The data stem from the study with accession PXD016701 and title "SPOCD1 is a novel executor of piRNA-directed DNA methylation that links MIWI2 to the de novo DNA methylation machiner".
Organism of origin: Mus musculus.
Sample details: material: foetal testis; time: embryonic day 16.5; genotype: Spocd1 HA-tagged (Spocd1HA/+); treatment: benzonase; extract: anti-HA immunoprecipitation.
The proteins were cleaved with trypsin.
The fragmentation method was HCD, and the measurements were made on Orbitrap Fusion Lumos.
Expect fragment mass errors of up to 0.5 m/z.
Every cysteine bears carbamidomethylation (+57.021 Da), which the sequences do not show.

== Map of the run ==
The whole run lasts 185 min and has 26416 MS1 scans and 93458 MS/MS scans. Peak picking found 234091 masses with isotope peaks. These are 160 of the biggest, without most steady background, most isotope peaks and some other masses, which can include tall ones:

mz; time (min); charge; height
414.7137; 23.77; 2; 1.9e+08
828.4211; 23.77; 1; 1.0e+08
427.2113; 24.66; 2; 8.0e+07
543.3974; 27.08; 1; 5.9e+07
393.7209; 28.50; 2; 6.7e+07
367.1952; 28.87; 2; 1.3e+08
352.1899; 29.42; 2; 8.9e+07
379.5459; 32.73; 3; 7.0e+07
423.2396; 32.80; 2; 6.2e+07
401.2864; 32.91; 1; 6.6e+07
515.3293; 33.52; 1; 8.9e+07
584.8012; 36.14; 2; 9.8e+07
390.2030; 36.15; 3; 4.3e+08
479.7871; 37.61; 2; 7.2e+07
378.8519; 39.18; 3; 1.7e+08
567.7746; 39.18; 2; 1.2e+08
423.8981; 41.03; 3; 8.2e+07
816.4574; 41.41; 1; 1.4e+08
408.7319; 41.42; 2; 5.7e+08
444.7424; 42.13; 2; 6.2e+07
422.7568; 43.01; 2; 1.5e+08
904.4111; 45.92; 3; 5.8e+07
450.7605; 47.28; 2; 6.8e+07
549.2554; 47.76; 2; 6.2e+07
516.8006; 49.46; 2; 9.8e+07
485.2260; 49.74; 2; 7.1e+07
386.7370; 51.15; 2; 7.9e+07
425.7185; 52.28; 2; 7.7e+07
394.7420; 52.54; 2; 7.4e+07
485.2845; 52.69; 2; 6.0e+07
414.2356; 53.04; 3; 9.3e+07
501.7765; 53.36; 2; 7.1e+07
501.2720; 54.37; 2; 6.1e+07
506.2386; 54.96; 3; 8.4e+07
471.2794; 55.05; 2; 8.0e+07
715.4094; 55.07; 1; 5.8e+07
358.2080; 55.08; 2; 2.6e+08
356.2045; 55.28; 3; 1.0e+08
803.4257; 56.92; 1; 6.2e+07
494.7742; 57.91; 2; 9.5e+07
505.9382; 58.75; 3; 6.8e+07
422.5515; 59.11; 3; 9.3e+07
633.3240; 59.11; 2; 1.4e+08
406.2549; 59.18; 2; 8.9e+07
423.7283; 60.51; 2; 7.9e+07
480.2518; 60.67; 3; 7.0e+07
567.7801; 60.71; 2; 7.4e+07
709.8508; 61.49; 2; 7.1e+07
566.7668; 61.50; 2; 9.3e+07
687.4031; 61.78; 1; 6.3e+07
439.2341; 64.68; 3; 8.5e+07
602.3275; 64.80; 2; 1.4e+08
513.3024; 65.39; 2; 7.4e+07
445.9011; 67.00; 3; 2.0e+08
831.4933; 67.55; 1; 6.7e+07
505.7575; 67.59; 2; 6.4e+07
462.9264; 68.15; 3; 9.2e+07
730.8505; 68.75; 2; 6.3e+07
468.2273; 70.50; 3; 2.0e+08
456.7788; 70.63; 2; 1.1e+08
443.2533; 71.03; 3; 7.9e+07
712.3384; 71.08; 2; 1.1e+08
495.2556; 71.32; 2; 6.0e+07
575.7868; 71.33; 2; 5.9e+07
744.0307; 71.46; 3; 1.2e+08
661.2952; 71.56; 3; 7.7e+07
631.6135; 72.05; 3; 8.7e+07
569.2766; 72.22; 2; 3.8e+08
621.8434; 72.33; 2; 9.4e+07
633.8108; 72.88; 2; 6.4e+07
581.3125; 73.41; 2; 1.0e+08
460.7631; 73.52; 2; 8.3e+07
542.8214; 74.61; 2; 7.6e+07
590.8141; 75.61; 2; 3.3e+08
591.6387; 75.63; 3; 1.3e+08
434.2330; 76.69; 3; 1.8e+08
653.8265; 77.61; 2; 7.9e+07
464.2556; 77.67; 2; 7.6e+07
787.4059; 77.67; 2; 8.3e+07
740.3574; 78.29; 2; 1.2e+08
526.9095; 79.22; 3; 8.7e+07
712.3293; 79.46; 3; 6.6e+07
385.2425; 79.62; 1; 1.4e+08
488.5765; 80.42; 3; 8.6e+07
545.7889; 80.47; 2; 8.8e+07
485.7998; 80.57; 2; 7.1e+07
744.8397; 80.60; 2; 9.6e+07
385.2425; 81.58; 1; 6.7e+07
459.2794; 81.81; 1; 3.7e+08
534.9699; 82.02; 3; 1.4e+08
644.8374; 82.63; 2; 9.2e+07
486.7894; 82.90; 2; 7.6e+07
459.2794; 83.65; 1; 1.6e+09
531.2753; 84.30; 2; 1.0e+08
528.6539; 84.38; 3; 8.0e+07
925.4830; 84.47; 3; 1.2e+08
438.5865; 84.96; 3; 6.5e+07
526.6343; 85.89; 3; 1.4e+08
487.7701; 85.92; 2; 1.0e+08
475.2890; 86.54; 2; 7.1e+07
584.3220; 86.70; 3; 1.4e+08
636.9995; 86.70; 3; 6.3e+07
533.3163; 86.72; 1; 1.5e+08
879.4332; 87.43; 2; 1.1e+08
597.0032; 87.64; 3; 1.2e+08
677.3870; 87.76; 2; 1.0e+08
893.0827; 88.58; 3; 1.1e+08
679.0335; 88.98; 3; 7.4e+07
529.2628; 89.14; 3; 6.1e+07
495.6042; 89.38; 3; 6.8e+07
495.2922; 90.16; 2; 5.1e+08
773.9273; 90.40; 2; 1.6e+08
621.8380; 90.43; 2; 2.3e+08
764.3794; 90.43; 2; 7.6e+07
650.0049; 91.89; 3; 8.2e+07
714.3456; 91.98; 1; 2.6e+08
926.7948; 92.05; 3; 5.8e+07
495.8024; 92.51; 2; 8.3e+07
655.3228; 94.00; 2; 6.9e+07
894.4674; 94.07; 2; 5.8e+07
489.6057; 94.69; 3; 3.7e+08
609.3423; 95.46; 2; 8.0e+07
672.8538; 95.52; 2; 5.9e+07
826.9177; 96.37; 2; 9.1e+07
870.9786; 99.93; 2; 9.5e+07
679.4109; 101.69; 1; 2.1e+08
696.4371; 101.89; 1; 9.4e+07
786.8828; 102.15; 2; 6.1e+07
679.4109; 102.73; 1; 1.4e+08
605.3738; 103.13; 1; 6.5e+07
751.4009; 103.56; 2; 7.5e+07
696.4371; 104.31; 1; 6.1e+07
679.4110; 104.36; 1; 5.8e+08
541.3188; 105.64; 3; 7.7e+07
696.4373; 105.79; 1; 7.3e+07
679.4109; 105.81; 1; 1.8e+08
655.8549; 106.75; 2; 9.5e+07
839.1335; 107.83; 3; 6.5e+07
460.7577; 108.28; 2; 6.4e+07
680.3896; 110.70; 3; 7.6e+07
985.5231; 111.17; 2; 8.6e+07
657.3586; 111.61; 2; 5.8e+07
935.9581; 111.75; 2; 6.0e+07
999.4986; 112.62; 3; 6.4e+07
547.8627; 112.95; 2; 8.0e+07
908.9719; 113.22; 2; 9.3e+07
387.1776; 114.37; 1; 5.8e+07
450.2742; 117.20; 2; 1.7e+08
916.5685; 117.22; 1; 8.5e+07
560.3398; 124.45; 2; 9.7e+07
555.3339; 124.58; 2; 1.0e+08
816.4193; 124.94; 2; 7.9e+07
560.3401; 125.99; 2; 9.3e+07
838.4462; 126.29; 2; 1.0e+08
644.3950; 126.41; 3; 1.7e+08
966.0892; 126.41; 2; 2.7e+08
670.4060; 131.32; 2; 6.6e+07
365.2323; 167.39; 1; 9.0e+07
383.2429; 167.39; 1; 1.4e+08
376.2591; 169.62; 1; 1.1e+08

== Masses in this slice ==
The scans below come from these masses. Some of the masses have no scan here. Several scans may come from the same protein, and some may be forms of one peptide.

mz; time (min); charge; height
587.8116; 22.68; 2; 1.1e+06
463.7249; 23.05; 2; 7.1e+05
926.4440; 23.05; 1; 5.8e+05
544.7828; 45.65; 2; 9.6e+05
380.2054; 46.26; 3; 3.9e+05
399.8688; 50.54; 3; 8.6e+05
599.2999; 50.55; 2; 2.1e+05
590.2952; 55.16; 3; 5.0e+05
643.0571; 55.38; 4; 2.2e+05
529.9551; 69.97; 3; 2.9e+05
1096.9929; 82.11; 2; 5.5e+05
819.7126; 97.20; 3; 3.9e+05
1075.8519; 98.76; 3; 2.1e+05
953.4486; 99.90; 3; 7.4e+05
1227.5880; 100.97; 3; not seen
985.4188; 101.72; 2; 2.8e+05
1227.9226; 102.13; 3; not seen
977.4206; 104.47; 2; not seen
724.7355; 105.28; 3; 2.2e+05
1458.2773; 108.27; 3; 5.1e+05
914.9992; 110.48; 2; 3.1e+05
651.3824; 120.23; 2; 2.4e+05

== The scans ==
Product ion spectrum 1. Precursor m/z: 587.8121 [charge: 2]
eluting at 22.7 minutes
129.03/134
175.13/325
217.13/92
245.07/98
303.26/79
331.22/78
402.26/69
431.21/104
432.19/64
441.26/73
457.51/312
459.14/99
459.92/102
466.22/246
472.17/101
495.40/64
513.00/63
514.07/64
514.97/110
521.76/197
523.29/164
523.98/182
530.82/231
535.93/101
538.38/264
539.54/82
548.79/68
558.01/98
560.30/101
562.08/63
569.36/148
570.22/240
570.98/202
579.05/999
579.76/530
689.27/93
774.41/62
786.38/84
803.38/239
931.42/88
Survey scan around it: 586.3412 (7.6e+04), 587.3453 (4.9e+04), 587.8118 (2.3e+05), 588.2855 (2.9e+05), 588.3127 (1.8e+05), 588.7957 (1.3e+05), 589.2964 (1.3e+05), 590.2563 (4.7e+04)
Ion assignments: 579.05 is parent-H2O(2+), 579.76 is parent-NH3(2+), 175.13 is y(1), 523.98 is y(10)(2+), 514.97 is y(10)-H2O(2+), 303.26 is y(2), 402.26 is b(4)
Potential peptides: {"QESGKSALAQR": "fair"}

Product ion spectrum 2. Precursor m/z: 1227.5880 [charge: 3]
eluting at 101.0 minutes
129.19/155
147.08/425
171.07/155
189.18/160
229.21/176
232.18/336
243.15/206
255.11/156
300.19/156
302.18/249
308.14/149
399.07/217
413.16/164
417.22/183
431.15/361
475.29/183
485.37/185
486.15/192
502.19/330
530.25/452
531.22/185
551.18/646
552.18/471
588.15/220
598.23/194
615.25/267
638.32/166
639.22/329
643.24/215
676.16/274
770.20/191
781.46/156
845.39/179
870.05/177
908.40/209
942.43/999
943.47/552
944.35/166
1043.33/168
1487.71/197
Ion assignments: 942.43 is y(9), 530.25 is b(5), 431.15 is b(4), 232.18 is y(2), 615.25 is a(6) or b(12)(2+), 302.18 is b(3), 588.15 is y(5), 643.24 is b(6), 531.22 is b(5)+i, 475.29 is y(4), 845.39 is y(8), 870.05 is b(17)-H2O(2+), 1043.33 is y(10), 413.16 is b(4)-H2O, 189.18 is b(2), 171.07 is b(2)-H2O
Potential peptides: {"MGLEVIPVTSTTNKITAEDCTM[+15.9949]EVTPGAEIQDGR via the M+1 peak": "good"}

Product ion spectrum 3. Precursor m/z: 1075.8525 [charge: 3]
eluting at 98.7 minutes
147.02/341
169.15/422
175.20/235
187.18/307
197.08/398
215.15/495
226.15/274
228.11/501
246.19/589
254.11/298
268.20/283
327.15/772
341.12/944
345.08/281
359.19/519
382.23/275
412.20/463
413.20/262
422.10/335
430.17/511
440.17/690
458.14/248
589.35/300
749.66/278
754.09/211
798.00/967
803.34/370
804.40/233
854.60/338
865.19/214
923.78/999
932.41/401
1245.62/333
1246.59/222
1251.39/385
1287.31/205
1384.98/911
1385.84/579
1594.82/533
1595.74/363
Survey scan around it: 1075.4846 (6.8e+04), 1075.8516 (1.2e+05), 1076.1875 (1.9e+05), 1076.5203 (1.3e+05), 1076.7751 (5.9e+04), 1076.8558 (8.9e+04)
Ion assignments: 923.78 is y(24)(3+), 798.00 is y(14)(2+), 1384.98 is y(24)(2+), 246.19 is y(2), 1594.82 is y(14), 359.19 is b(4), 228.11 is y(2)-H2O, 215.15 is b(2), 932.41 is y(8), 1251.39 is y(21)(2+), 803.34 is y(7), 1595.74 is y(14)+i, 854.60 is y(15)(2+), 1245.62 is y(11), 187.18 is a(2), 589.35 is y(5), 254.11 is b(3)-H2O, 749.66 is y(13)(2+), 458.14 is b(5), 175.20 is y(1), 804.40 is y(7)+i, 1246.59 is y(11)+i, 865.19 is b(16)(2+)
Potential peptides: {"LTGSVPVANYEEEELPHDPSEETLTIEAR": "good"}

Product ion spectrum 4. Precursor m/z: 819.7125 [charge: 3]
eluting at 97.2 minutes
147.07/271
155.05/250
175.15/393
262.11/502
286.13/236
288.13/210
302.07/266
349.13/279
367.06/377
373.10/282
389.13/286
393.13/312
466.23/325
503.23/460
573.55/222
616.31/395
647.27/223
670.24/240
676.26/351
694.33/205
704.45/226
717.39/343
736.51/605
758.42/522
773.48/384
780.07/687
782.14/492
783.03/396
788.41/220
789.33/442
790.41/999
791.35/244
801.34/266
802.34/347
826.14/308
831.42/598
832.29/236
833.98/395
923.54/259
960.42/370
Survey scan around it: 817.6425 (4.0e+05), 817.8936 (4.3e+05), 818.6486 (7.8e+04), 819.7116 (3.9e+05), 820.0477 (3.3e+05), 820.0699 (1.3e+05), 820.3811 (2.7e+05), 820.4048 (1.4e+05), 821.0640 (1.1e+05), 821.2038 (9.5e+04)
Ion assignments: 790.41 is y(14)(2+), 831.42 is y(7), 262.11 is b(2), 503.23 is y(4), 616.31 is y(5), 833.98 is y(15)(2+), 175.15 is y(1), 960.42 is y(8), 717.39 is y(6), 393.13 is b(3), 389.13 is y(3), 832.29 is y(7)+i, 704.45 is y(12)-H2O(2+), 288.13 is y(2)
Potential peptides: {"TCMIATISPGM[+15.9949]ASCENTLNTLR": "fair", "TCM[+15.9949]IATISPGMASCENTLNTLR": "speculative"}

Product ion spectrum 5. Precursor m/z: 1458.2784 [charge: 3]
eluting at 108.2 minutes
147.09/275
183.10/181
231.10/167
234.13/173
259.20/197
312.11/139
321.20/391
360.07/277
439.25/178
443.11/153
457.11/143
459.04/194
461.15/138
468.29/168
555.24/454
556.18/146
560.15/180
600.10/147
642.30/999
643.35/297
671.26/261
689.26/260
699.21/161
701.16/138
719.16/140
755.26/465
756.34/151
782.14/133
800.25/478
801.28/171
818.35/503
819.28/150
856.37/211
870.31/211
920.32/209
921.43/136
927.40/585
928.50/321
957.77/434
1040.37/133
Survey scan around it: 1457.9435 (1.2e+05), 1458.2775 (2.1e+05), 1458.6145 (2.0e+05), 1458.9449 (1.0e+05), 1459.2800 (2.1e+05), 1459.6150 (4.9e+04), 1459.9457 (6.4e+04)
Ion assignments: 800.25 is b(14)(2+), 443.11 is b(4)-H2O, 719.16 is b(13)(2+), 461.15 is b(4)
Potential peptides: {"GCNESFRAAIDKSYDKPMVDDDDEGMETLEEDTEESSR via the M+2 peak": "speculative"}

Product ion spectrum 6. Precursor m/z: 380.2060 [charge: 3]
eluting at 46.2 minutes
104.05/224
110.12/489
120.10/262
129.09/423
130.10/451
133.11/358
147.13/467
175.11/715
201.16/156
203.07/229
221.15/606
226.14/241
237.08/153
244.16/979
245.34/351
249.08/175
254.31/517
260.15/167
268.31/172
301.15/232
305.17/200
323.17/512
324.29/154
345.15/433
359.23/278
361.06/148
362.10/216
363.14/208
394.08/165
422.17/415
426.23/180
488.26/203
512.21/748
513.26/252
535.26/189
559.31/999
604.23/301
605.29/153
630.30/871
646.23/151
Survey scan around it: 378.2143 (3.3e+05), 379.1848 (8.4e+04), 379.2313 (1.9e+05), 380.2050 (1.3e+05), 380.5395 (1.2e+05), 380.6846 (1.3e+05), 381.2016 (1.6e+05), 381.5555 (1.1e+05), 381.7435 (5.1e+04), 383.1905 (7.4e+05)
Ion assignments: 244.16 is y(2), 323.17 is b(3), 110.12 is imm(H), 147.13 is y(1), 345.15 is y(3), 129.09 is y(1)-H2O, 422.17 is b(4), 604.23 is y(5), 359.23 is y(6)(2+), 226.14 is y(2)-H2O, 305.17 is b(3)-H2O, 535.26 is b(5), 426.23 is y(4)-H2O, 268.31 is b(5)(2+), 605.29 is y(5)+i
Potential peptides: {"GQHVICVTPK": "good"}

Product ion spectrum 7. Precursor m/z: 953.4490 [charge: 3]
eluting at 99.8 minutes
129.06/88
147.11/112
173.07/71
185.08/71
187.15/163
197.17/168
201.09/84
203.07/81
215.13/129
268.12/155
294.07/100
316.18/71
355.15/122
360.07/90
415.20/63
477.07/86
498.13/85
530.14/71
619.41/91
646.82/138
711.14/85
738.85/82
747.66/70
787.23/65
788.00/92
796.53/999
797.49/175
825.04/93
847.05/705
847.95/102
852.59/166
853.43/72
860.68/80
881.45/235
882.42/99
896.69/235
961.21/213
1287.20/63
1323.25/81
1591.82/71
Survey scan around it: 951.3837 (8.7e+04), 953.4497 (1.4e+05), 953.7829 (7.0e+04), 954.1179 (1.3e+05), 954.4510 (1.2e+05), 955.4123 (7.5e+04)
Ion assignments: 796.53 is y(14)(2+), 847.05 is y(15)(2+), 896.69 is y(16)(2+), 881.45 is y(7), 961.21 is y(17)(2+), 197.17 is b(2)-H2O, 852.59 is y(22)-H2O(3+), 187.15 is a(2), 268.12 is b(3)-H2O, 215.13 is b(2), 147.11 is y(1), 294.07 is y(2), 882.42 is y(7)+i, 619.41 is y(10)(2+), 129.06 is y(1)-H2O, 711.14 is b(13)(2+) or y(12)-NH3(2+), 738.85 is y(13)-H2O(2+), 530.14 is b(5), 1591.82 is y(14), 747.66 is y(13)(2+), 787.23 is y(14)-H2O(2+), 1287.20 is y(22)(2+), 415.20 is b(4)
Potential peptides: {"ITAEDCTM[+15.9949]EVTPGAEIQDGRFNLFK": "firm"}

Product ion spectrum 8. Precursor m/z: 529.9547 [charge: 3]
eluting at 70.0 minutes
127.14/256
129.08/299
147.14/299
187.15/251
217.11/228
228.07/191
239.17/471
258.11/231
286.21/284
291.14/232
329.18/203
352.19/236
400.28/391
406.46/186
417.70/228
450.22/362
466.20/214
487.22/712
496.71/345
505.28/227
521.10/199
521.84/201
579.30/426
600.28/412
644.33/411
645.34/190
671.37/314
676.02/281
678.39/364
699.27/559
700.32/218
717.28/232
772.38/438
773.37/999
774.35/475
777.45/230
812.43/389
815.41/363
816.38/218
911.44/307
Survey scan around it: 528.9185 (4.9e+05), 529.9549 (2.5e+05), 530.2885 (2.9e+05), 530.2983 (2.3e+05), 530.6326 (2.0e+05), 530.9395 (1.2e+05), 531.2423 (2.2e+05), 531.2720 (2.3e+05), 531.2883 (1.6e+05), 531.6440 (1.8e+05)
Ion assignments: 487.22 is y(5), 699.27 is b(6)-H2O, 772.38 is y(8), 600.28 is y(6), 400.28 is y(4), 450.22 is b(8)-H2O(2+), 671.37 is y(7), 717.28 is b(6), 329.18 is y(3)
Potential peptides: {"LKCDTVVTAISAGPR": "firm"}

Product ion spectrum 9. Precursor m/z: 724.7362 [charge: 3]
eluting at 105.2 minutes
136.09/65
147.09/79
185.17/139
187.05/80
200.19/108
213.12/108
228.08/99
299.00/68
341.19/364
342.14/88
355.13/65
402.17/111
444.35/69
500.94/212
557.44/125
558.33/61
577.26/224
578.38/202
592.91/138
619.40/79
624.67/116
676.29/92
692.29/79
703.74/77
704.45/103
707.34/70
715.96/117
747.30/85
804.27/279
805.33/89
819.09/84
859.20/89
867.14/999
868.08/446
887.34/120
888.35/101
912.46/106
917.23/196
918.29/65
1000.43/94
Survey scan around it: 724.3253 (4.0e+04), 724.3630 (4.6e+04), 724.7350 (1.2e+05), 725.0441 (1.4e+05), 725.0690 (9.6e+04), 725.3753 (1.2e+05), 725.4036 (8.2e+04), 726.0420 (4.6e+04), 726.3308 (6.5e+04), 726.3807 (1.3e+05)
Ion assignments: 867.14 is y(17)(2+), 341.19 is b(3), 577.26 is y(5), 185.17 is a(2), 213.12 is b(2), 912.46 is y(8), 228.08 is y(2)-H2O, 676.29 is y(6), 703.74 is y(14)(2+)
Potential peptides: {"LVQVPNDGGPLGIHVVPFSAR": "good"}

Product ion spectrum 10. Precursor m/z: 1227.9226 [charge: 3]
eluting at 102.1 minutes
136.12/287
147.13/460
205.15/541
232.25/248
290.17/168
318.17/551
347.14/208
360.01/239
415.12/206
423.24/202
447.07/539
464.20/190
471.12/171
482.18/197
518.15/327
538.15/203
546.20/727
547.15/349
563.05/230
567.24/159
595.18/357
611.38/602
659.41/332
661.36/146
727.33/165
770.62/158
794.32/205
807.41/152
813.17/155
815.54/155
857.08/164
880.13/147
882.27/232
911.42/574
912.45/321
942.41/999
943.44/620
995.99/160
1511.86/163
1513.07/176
Ion assignments: 942.41 is y(9), 546.20 is b(5), 943.44 is y(9)+i, 318.17 is b(3), 205.15 is b(2), 447.07 is b(4), 547.15 is b(5)+i, 659.41 is b(6), 232.25 is y(2), 347.14 is y(3), 423.24 is y(8)(2+), 290.17 is a(3), 880.13 is y(24)(3+)
Potential peptides: {"M[+15.9949]GLEVIPVTSTTNKITAEDCTMEVTPGAEIQDGR via the M+2 peak": "good"}

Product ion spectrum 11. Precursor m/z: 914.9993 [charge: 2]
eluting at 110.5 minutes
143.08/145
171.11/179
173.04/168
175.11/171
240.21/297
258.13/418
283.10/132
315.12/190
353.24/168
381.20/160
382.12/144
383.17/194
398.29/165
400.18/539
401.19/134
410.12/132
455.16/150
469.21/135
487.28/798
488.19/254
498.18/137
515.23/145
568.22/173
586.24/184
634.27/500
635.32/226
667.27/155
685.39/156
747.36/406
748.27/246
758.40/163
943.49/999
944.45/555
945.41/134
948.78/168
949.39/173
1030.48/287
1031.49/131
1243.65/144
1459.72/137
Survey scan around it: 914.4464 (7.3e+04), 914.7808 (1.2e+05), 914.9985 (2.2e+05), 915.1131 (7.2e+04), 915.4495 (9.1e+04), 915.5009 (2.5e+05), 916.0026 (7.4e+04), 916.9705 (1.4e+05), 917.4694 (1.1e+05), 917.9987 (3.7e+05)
Ion assignments: 943.49 is y(9), 487.28 is y(5), 944.45 is y(9)+i, 400.18 is y(4), 634.27 is y(6), 258.13 is b(3), 747.36 is y(7), 240.21 is b(3)-H2O, 1030.48 is y(10), 488.19 is y(5)+i, 748.27 is y(7)+i, 635.32 is y(6)+i, 383.17 is y(4)-NH3, 586.24 is b(7), 171.11 is b(2), 568.22 is b(7)-H2O, 175.11 is y(1), 353.24 is b(4)-H2O, 685.39 is b(8), 667.27 is b(8)-H2O, 143.08 is a(2), 515.23 is b(6), 1243.65 is y(12), 498.18 is b(6)-NH3, 469.21 is y(5)-H2O, 401.19 is y(4)+i, 410.12 is b(5)-H2O, 1031.49 is y(10)+i
Potential peptides: {"GLSLGSAVNSPVLFSPAGR": "firm"}

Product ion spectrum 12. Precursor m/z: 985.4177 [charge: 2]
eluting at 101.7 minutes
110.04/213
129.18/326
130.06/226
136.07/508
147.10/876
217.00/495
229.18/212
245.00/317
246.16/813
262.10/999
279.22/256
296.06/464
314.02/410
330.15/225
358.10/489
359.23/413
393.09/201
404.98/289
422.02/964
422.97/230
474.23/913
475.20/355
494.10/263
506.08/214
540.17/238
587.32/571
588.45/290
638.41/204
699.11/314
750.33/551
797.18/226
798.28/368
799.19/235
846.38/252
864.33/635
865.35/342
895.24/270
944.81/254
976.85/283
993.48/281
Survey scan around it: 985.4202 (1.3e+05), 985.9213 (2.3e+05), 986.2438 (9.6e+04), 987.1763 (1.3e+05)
Ion assignments: 262.10 is b(2), 422.02 is b(3), 474.23 is y(4), 147.10 is y(1), 246.16 is y(2), 864.33 is y(7), 587.32 is y(5), 750.33 is y(6), 136.07 is imm(Y), 359.23 is y(3), 475.20 is y(4)+i, 865.35 is y(7)+i, 245.00 is b(2)-NH3, 699.11 is b(5), 588.45 is y(5)+i, 404.98 is b(3)-NH3, 993.48 is y(8), 846.38 is y(7)-H2O, 422.97 is b(3)+i, 797.18 is b(6)-NH3, 229.18 is y(2)-NH3
Potential peptides: {"M[+15.9949]NCYNDYENYIDIVK": "firm"}

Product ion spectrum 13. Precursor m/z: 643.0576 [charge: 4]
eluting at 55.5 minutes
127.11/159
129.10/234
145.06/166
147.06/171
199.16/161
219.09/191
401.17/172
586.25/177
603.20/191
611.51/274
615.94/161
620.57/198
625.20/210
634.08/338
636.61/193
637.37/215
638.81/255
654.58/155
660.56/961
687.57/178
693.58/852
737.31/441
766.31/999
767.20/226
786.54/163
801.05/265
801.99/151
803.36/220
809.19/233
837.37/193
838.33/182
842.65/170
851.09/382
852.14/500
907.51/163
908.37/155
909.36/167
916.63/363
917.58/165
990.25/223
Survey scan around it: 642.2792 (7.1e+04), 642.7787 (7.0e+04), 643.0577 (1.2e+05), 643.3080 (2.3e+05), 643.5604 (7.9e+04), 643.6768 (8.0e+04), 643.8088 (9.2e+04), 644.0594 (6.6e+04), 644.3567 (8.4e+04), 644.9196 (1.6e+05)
Ion assignments: 766.31 is y(20)(3+), 660.56 is y(17)(3+), 693.58 is y(18)(3+), 852.14 is y(15)(2+), 737.31 is y(19)(3+), 916.63 is y(16)(2+), 611.51 is y(16)(3+), 638.81 is parent-H2O(4+), 129.10 is y(1)-H2O, 809.19 is y(21)(3+), 990.25 is y(17)(2+), 620.57 is y(5), 636.61 is y(11)(2+), 603.20 is y(5)-NH3, 586.25 is b(11)(2+), 147.06 is y(1), 145.06 is b(2), 127.11 is b(2)-H2O
Potential peptides: {"GSESMVFETTTKNETVAHEDKTK": "firm"}

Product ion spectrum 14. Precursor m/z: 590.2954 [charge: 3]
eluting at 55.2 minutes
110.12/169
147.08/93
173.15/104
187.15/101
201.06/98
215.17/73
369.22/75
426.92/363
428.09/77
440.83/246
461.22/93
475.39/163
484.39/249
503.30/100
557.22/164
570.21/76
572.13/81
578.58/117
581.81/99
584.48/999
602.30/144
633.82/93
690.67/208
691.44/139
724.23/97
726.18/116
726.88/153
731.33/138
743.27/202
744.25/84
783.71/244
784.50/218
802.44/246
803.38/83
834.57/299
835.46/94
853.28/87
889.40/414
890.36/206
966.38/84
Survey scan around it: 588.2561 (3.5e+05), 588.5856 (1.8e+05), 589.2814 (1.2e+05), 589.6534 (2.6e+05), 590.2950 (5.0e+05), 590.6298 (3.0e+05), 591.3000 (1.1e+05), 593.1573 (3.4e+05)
Ion assignments: 889.40 is y(8), 484.39 is b(8)(2+), 802.44 is y(7), 440.83 is b(7)(2+), 690.67 is b(12)(2+), 890.36 is y(8)+i, 743.27 is b(6), 110.12 is imm(H), 557.22 is b(5), 475.39 is b(8)-H2O(2+), 602.30 is y(5), 731.33 is y(6), 726.18 is b(6)-NH3, 503.30 is y(4), 633.82 is b(11)(2+), 744.25 is b(6)+i, 803.38 is y(7)+i, 369.22 is b(3)
Potential peptides: {"RPDSTWHSAEVIQSR": "firm"}

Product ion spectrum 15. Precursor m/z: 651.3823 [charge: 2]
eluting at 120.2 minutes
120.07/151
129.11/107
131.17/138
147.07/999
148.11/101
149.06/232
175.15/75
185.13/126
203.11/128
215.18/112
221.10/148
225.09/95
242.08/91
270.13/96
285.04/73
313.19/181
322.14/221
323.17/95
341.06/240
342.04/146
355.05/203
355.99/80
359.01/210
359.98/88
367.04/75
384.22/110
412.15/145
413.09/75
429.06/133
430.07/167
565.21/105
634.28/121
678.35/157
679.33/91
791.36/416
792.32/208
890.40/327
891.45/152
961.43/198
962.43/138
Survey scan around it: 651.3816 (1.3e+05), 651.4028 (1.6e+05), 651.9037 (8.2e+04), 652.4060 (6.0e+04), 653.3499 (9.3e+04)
Ion assignments: 791.36 is y(6), 890.40 is y(7), 341.06 is b(4), 322.14 is y(2), 792.32 is y(6)+i, 961.43 is y(8), 313.19 is a(4), 678.35 is y(5), 891.45 is y(7)+i, 120.07 is imm(F), 412.15 is b(5), 384.22 is a(5), 129.11 is a(2), 565.21 is y(4), 270.13 is b(3), 242.08 is a(3), 679.33 is y(5)+i, 175.15 is y(1)
Potential peptides: {"VGLAAVIIQDFR": "firm"}

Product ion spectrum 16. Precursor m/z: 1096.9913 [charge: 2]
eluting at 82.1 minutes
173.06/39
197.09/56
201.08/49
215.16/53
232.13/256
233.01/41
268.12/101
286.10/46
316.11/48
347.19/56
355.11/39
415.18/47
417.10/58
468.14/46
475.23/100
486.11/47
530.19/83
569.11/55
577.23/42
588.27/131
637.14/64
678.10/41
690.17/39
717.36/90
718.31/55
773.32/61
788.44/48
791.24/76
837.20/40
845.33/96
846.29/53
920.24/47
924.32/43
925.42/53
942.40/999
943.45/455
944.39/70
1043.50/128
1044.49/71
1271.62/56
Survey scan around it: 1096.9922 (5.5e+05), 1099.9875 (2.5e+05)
Compared with scan 7, this peptide measures about 665.36 Da lighter. The peaks in common include scan 7's b(2), b(4) and b(5).
Ion assignments: 942.40 is y(9), 943.45 is y(9)+i, 232.13 is y(2), 588.27 is y(5), 1043.50 is y(10), 268.12 is b(3)-H2O, 475.23 is y(4), 845.33 is y(8), 717.36 is y(6), 530.19 is b(5), 791.24 is b(7), 1044.49 is y(10)+i, 773.32 is b(7)-H2O, 197.09 is b(2)-H2O, 347.19 is y(3), 1271.62 is y(12), 215.16 is b(2), 846.29 is y(8)+i, 925.42 is y(9)-NH3, 788.44 is y(7), 415.18 is b(4), 286.10 is b(3), 690.17 is b(6)
Potential peptides: {"ITAEDCTMEVTPGAEIQDGR": "firm"}

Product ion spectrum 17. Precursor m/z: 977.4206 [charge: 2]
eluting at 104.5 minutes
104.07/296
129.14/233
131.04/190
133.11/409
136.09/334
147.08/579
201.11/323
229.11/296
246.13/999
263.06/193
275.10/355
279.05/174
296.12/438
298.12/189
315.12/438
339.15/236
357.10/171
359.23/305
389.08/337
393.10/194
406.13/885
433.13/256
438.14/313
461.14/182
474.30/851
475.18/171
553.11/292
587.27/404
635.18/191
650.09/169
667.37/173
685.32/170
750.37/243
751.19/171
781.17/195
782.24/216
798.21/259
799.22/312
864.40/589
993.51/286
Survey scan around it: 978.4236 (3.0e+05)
Compared with scan 12, the neutral mass is about 15.99 Da lighter. Shared peaks include scan 12's y(1), y(2), y(3), y(4), y(5), y(6), y(7) and y(8). Moved by the same mass: that scan's b(3) to 406.13.
Ion assignments: 246.13 is y(2), 406.13 is b(3), 474.30 is y(4), 864.40 is y(7), 147.08 is y(1), 587.27 is y(5), 389.08 is b(3)-NH3, 136.09 is imm(Y), 359.23 is y(3), 229.11 is b(2)-NH3 or y(2)-NH3, 993.51 is y(8), 798.21 is b(6), 750.37 is y(6), 129.14 is y(1)-H2O, 781.17 is b(6)-NH3, 475.18 is y(4)+i
Potential peptides: {"MNCYNDYENYIDIVK": "firm"}

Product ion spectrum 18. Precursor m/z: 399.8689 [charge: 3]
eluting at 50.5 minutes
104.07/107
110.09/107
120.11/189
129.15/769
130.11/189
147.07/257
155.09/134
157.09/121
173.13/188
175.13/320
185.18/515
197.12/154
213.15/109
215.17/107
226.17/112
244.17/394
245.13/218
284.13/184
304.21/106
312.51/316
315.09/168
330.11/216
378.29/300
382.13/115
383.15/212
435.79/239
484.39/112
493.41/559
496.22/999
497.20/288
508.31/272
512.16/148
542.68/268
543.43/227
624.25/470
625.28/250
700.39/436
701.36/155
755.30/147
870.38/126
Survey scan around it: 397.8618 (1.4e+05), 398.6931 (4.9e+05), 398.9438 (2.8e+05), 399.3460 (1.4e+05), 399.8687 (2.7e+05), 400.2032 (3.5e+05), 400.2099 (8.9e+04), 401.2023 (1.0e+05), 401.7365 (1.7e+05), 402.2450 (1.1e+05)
Ion assignments: 496.22 is y(4), 493.41 is y(8)(2+), 185.18 is a(2), 624.25 is y(5), 175.13 is y(1), 312.51 is y(5)(2+), 378.29 is y(6)(2+), 497.20 is y(4)+i, 542.68 is y(9)(2+), 625.28 is y(5)+i, 435.79 is y(7)(2+), 512.16 is b(9)(2+), 755.30 is y(6), 870.38 is y(7), 157.09 is y(1)-H2O, 484.39 is y(8)-H2O(2+), 213.15 is b(2), 104.07 is imm(M)
Potential peptides: {"IVDDMKGYTR": "firm"}

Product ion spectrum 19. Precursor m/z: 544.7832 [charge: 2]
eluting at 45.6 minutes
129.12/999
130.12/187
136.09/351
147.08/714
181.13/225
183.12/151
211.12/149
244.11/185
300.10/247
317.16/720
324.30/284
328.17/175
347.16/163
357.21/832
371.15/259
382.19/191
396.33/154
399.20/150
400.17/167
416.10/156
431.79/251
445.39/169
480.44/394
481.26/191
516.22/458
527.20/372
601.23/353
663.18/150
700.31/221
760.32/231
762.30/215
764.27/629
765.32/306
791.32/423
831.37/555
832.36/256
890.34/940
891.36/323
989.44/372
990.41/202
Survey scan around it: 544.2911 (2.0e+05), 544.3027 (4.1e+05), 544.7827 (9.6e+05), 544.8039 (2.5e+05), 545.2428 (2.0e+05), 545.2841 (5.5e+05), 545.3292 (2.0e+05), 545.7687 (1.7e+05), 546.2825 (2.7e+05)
Ion assignments: 129.12 is y(1)-H2O, 147.08 is y(1), 480.44 is y(7)(2+), 371.15 is y(3)-H2O, 700.31 is b(5)
Potential peptides: {"ERERELEK": "tentative"}

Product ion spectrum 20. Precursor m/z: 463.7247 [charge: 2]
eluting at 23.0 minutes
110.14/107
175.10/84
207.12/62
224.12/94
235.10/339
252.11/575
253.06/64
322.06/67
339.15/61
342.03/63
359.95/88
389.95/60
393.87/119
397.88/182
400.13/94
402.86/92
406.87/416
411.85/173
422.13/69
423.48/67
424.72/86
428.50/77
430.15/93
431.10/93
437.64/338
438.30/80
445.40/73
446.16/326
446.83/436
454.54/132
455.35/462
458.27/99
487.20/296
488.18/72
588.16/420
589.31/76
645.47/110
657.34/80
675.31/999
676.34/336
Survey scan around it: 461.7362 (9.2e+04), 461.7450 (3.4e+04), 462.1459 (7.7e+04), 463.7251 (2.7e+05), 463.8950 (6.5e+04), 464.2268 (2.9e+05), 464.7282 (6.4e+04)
Ion assignments: 675.31 is y(6), 252.11 is b(2), 588.16 is y(5), 406.87 is y(7)(2+), 235.10 is b(2)-NH3 or y(4)-H2O(2+), 676.34 is y(6)+i, 487.20 is y(4), 397.88 is y(7)-H2O(2+), 454.54 is parent-H2O(2+), 110.14 is imm(H), 224.12 is a(2), 175.10 is y(1), 657.34 is y(6)-H2O, 589.31 is y(5)+i, 488.18 is y(4)+i, 422.13 is b(4)-H2O, 322.06 is b(3)-NH3, 339.15 is b(3)
Potential peptides: {"NHSTPQSR": "firm"}

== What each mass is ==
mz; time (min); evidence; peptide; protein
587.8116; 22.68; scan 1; QESGKSALAQR (uncertain); -
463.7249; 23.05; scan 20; NHSTPQSR; Nol9
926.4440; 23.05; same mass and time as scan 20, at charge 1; NHSTPQSR; Nol9
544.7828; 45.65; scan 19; ERERELEK (uncertain); -
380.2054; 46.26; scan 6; GQHVICVTPK; Kat8
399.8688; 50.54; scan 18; IVDDMKGYTR; Nol9
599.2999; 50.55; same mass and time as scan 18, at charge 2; IVDDMKGYTR; Nol9
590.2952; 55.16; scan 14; RPDSTWHSAEVIQSR; Kat8
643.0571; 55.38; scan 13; GSESMVFETTTKNETVAHEDKTK; Nup133
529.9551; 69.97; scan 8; LKCDTVVTAISAGPR; Rars2
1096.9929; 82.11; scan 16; ITAEDCTMEVTPGAEIQDGR; Fip1l1 (or a close relative)
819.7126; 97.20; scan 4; TCMIATISPGM[+15.9949]ASCENTLNTLR (site uncertain); Kif2a
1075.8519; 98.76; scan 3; LTGSVPVANYEEEELPHDPSEETLTIEAR; Selenon
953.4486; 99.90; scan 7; ITAEDCTM[+15.9949]EVTPGAEIQDGRFNLFK; Fip1l1 (or a close relative)
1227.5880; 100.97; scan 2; MGLEVIPVTSTTNKITAEDCTM[+15.9949]EVTPGAEIQDGR via the M+1 peak; Fip1l1 (or a close relative)
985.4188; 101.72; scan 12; M[+15.9949]NCYNDYENYIDIVK; Nol9
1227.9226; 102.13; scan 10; M[+15.9949]GLEVIPVTSTTNKITAEDCTMEVTPGAEIQDGR via the M+2 peak; Fip1l1 (or a close relative)
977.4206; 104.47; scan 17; MNCYNDYENYIDIVK; Nol9
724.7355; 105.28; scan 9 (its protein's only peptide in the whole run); LVQVPNDGGPLGIHVVPFSAR; Pard3 (rests on one peptide)
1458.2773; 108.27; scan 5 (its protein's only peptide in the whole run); GCNESFRAAIDKSYDKPMVDDDDEGMETLEEDTEESSR via the M+2 peak (only a guess); Pard3, if the peptide is right (rests on one peptide)
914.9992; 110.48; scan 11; GLSLGSAVNSPVLFSPAGR; Nup133
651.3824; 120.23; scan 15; VGLAAVIIQDFR; Rars2

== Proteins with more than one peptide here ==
- Scans 2, 7, 10 and 16: 3 peptides of Isoform 4 of Pre-mRNA 3'-end-processing factor FIP1 (Fip1l1, Q9D824-4). These scans cover residues 196-234 of its 508 residues. Each could also come from a close relative.
- Scans 6 and 14: 2 peptides of Histone acetyltransferase KAT8 (Kat8, Q9D1P2). These scans cover residues 65-79 and 411-420 of its 458 residues.
- Scans 8 and 15: 2 peptides of Probable arginine--tRNA ligase, mitochondrial (Rars2, Q3U186). These scans cover residues 72-86 and 427-438 of its 578 residues.
- Scans 11 and 13: 2 peptides of Nuclear pore complex protein Nup133 (Nup133, Q8R0G9). These scans cover residues 35-53 and 497-519 of its 1155 residues.
- Scans 12, 17, 18 and 20: 3 peptides of Polynucleotide 5'-hydroxyl-kinase NOL9 (Nol9, Q3TZX8). These scans cover residues 112-119, 393-407 and 600-609 of its 714 residues.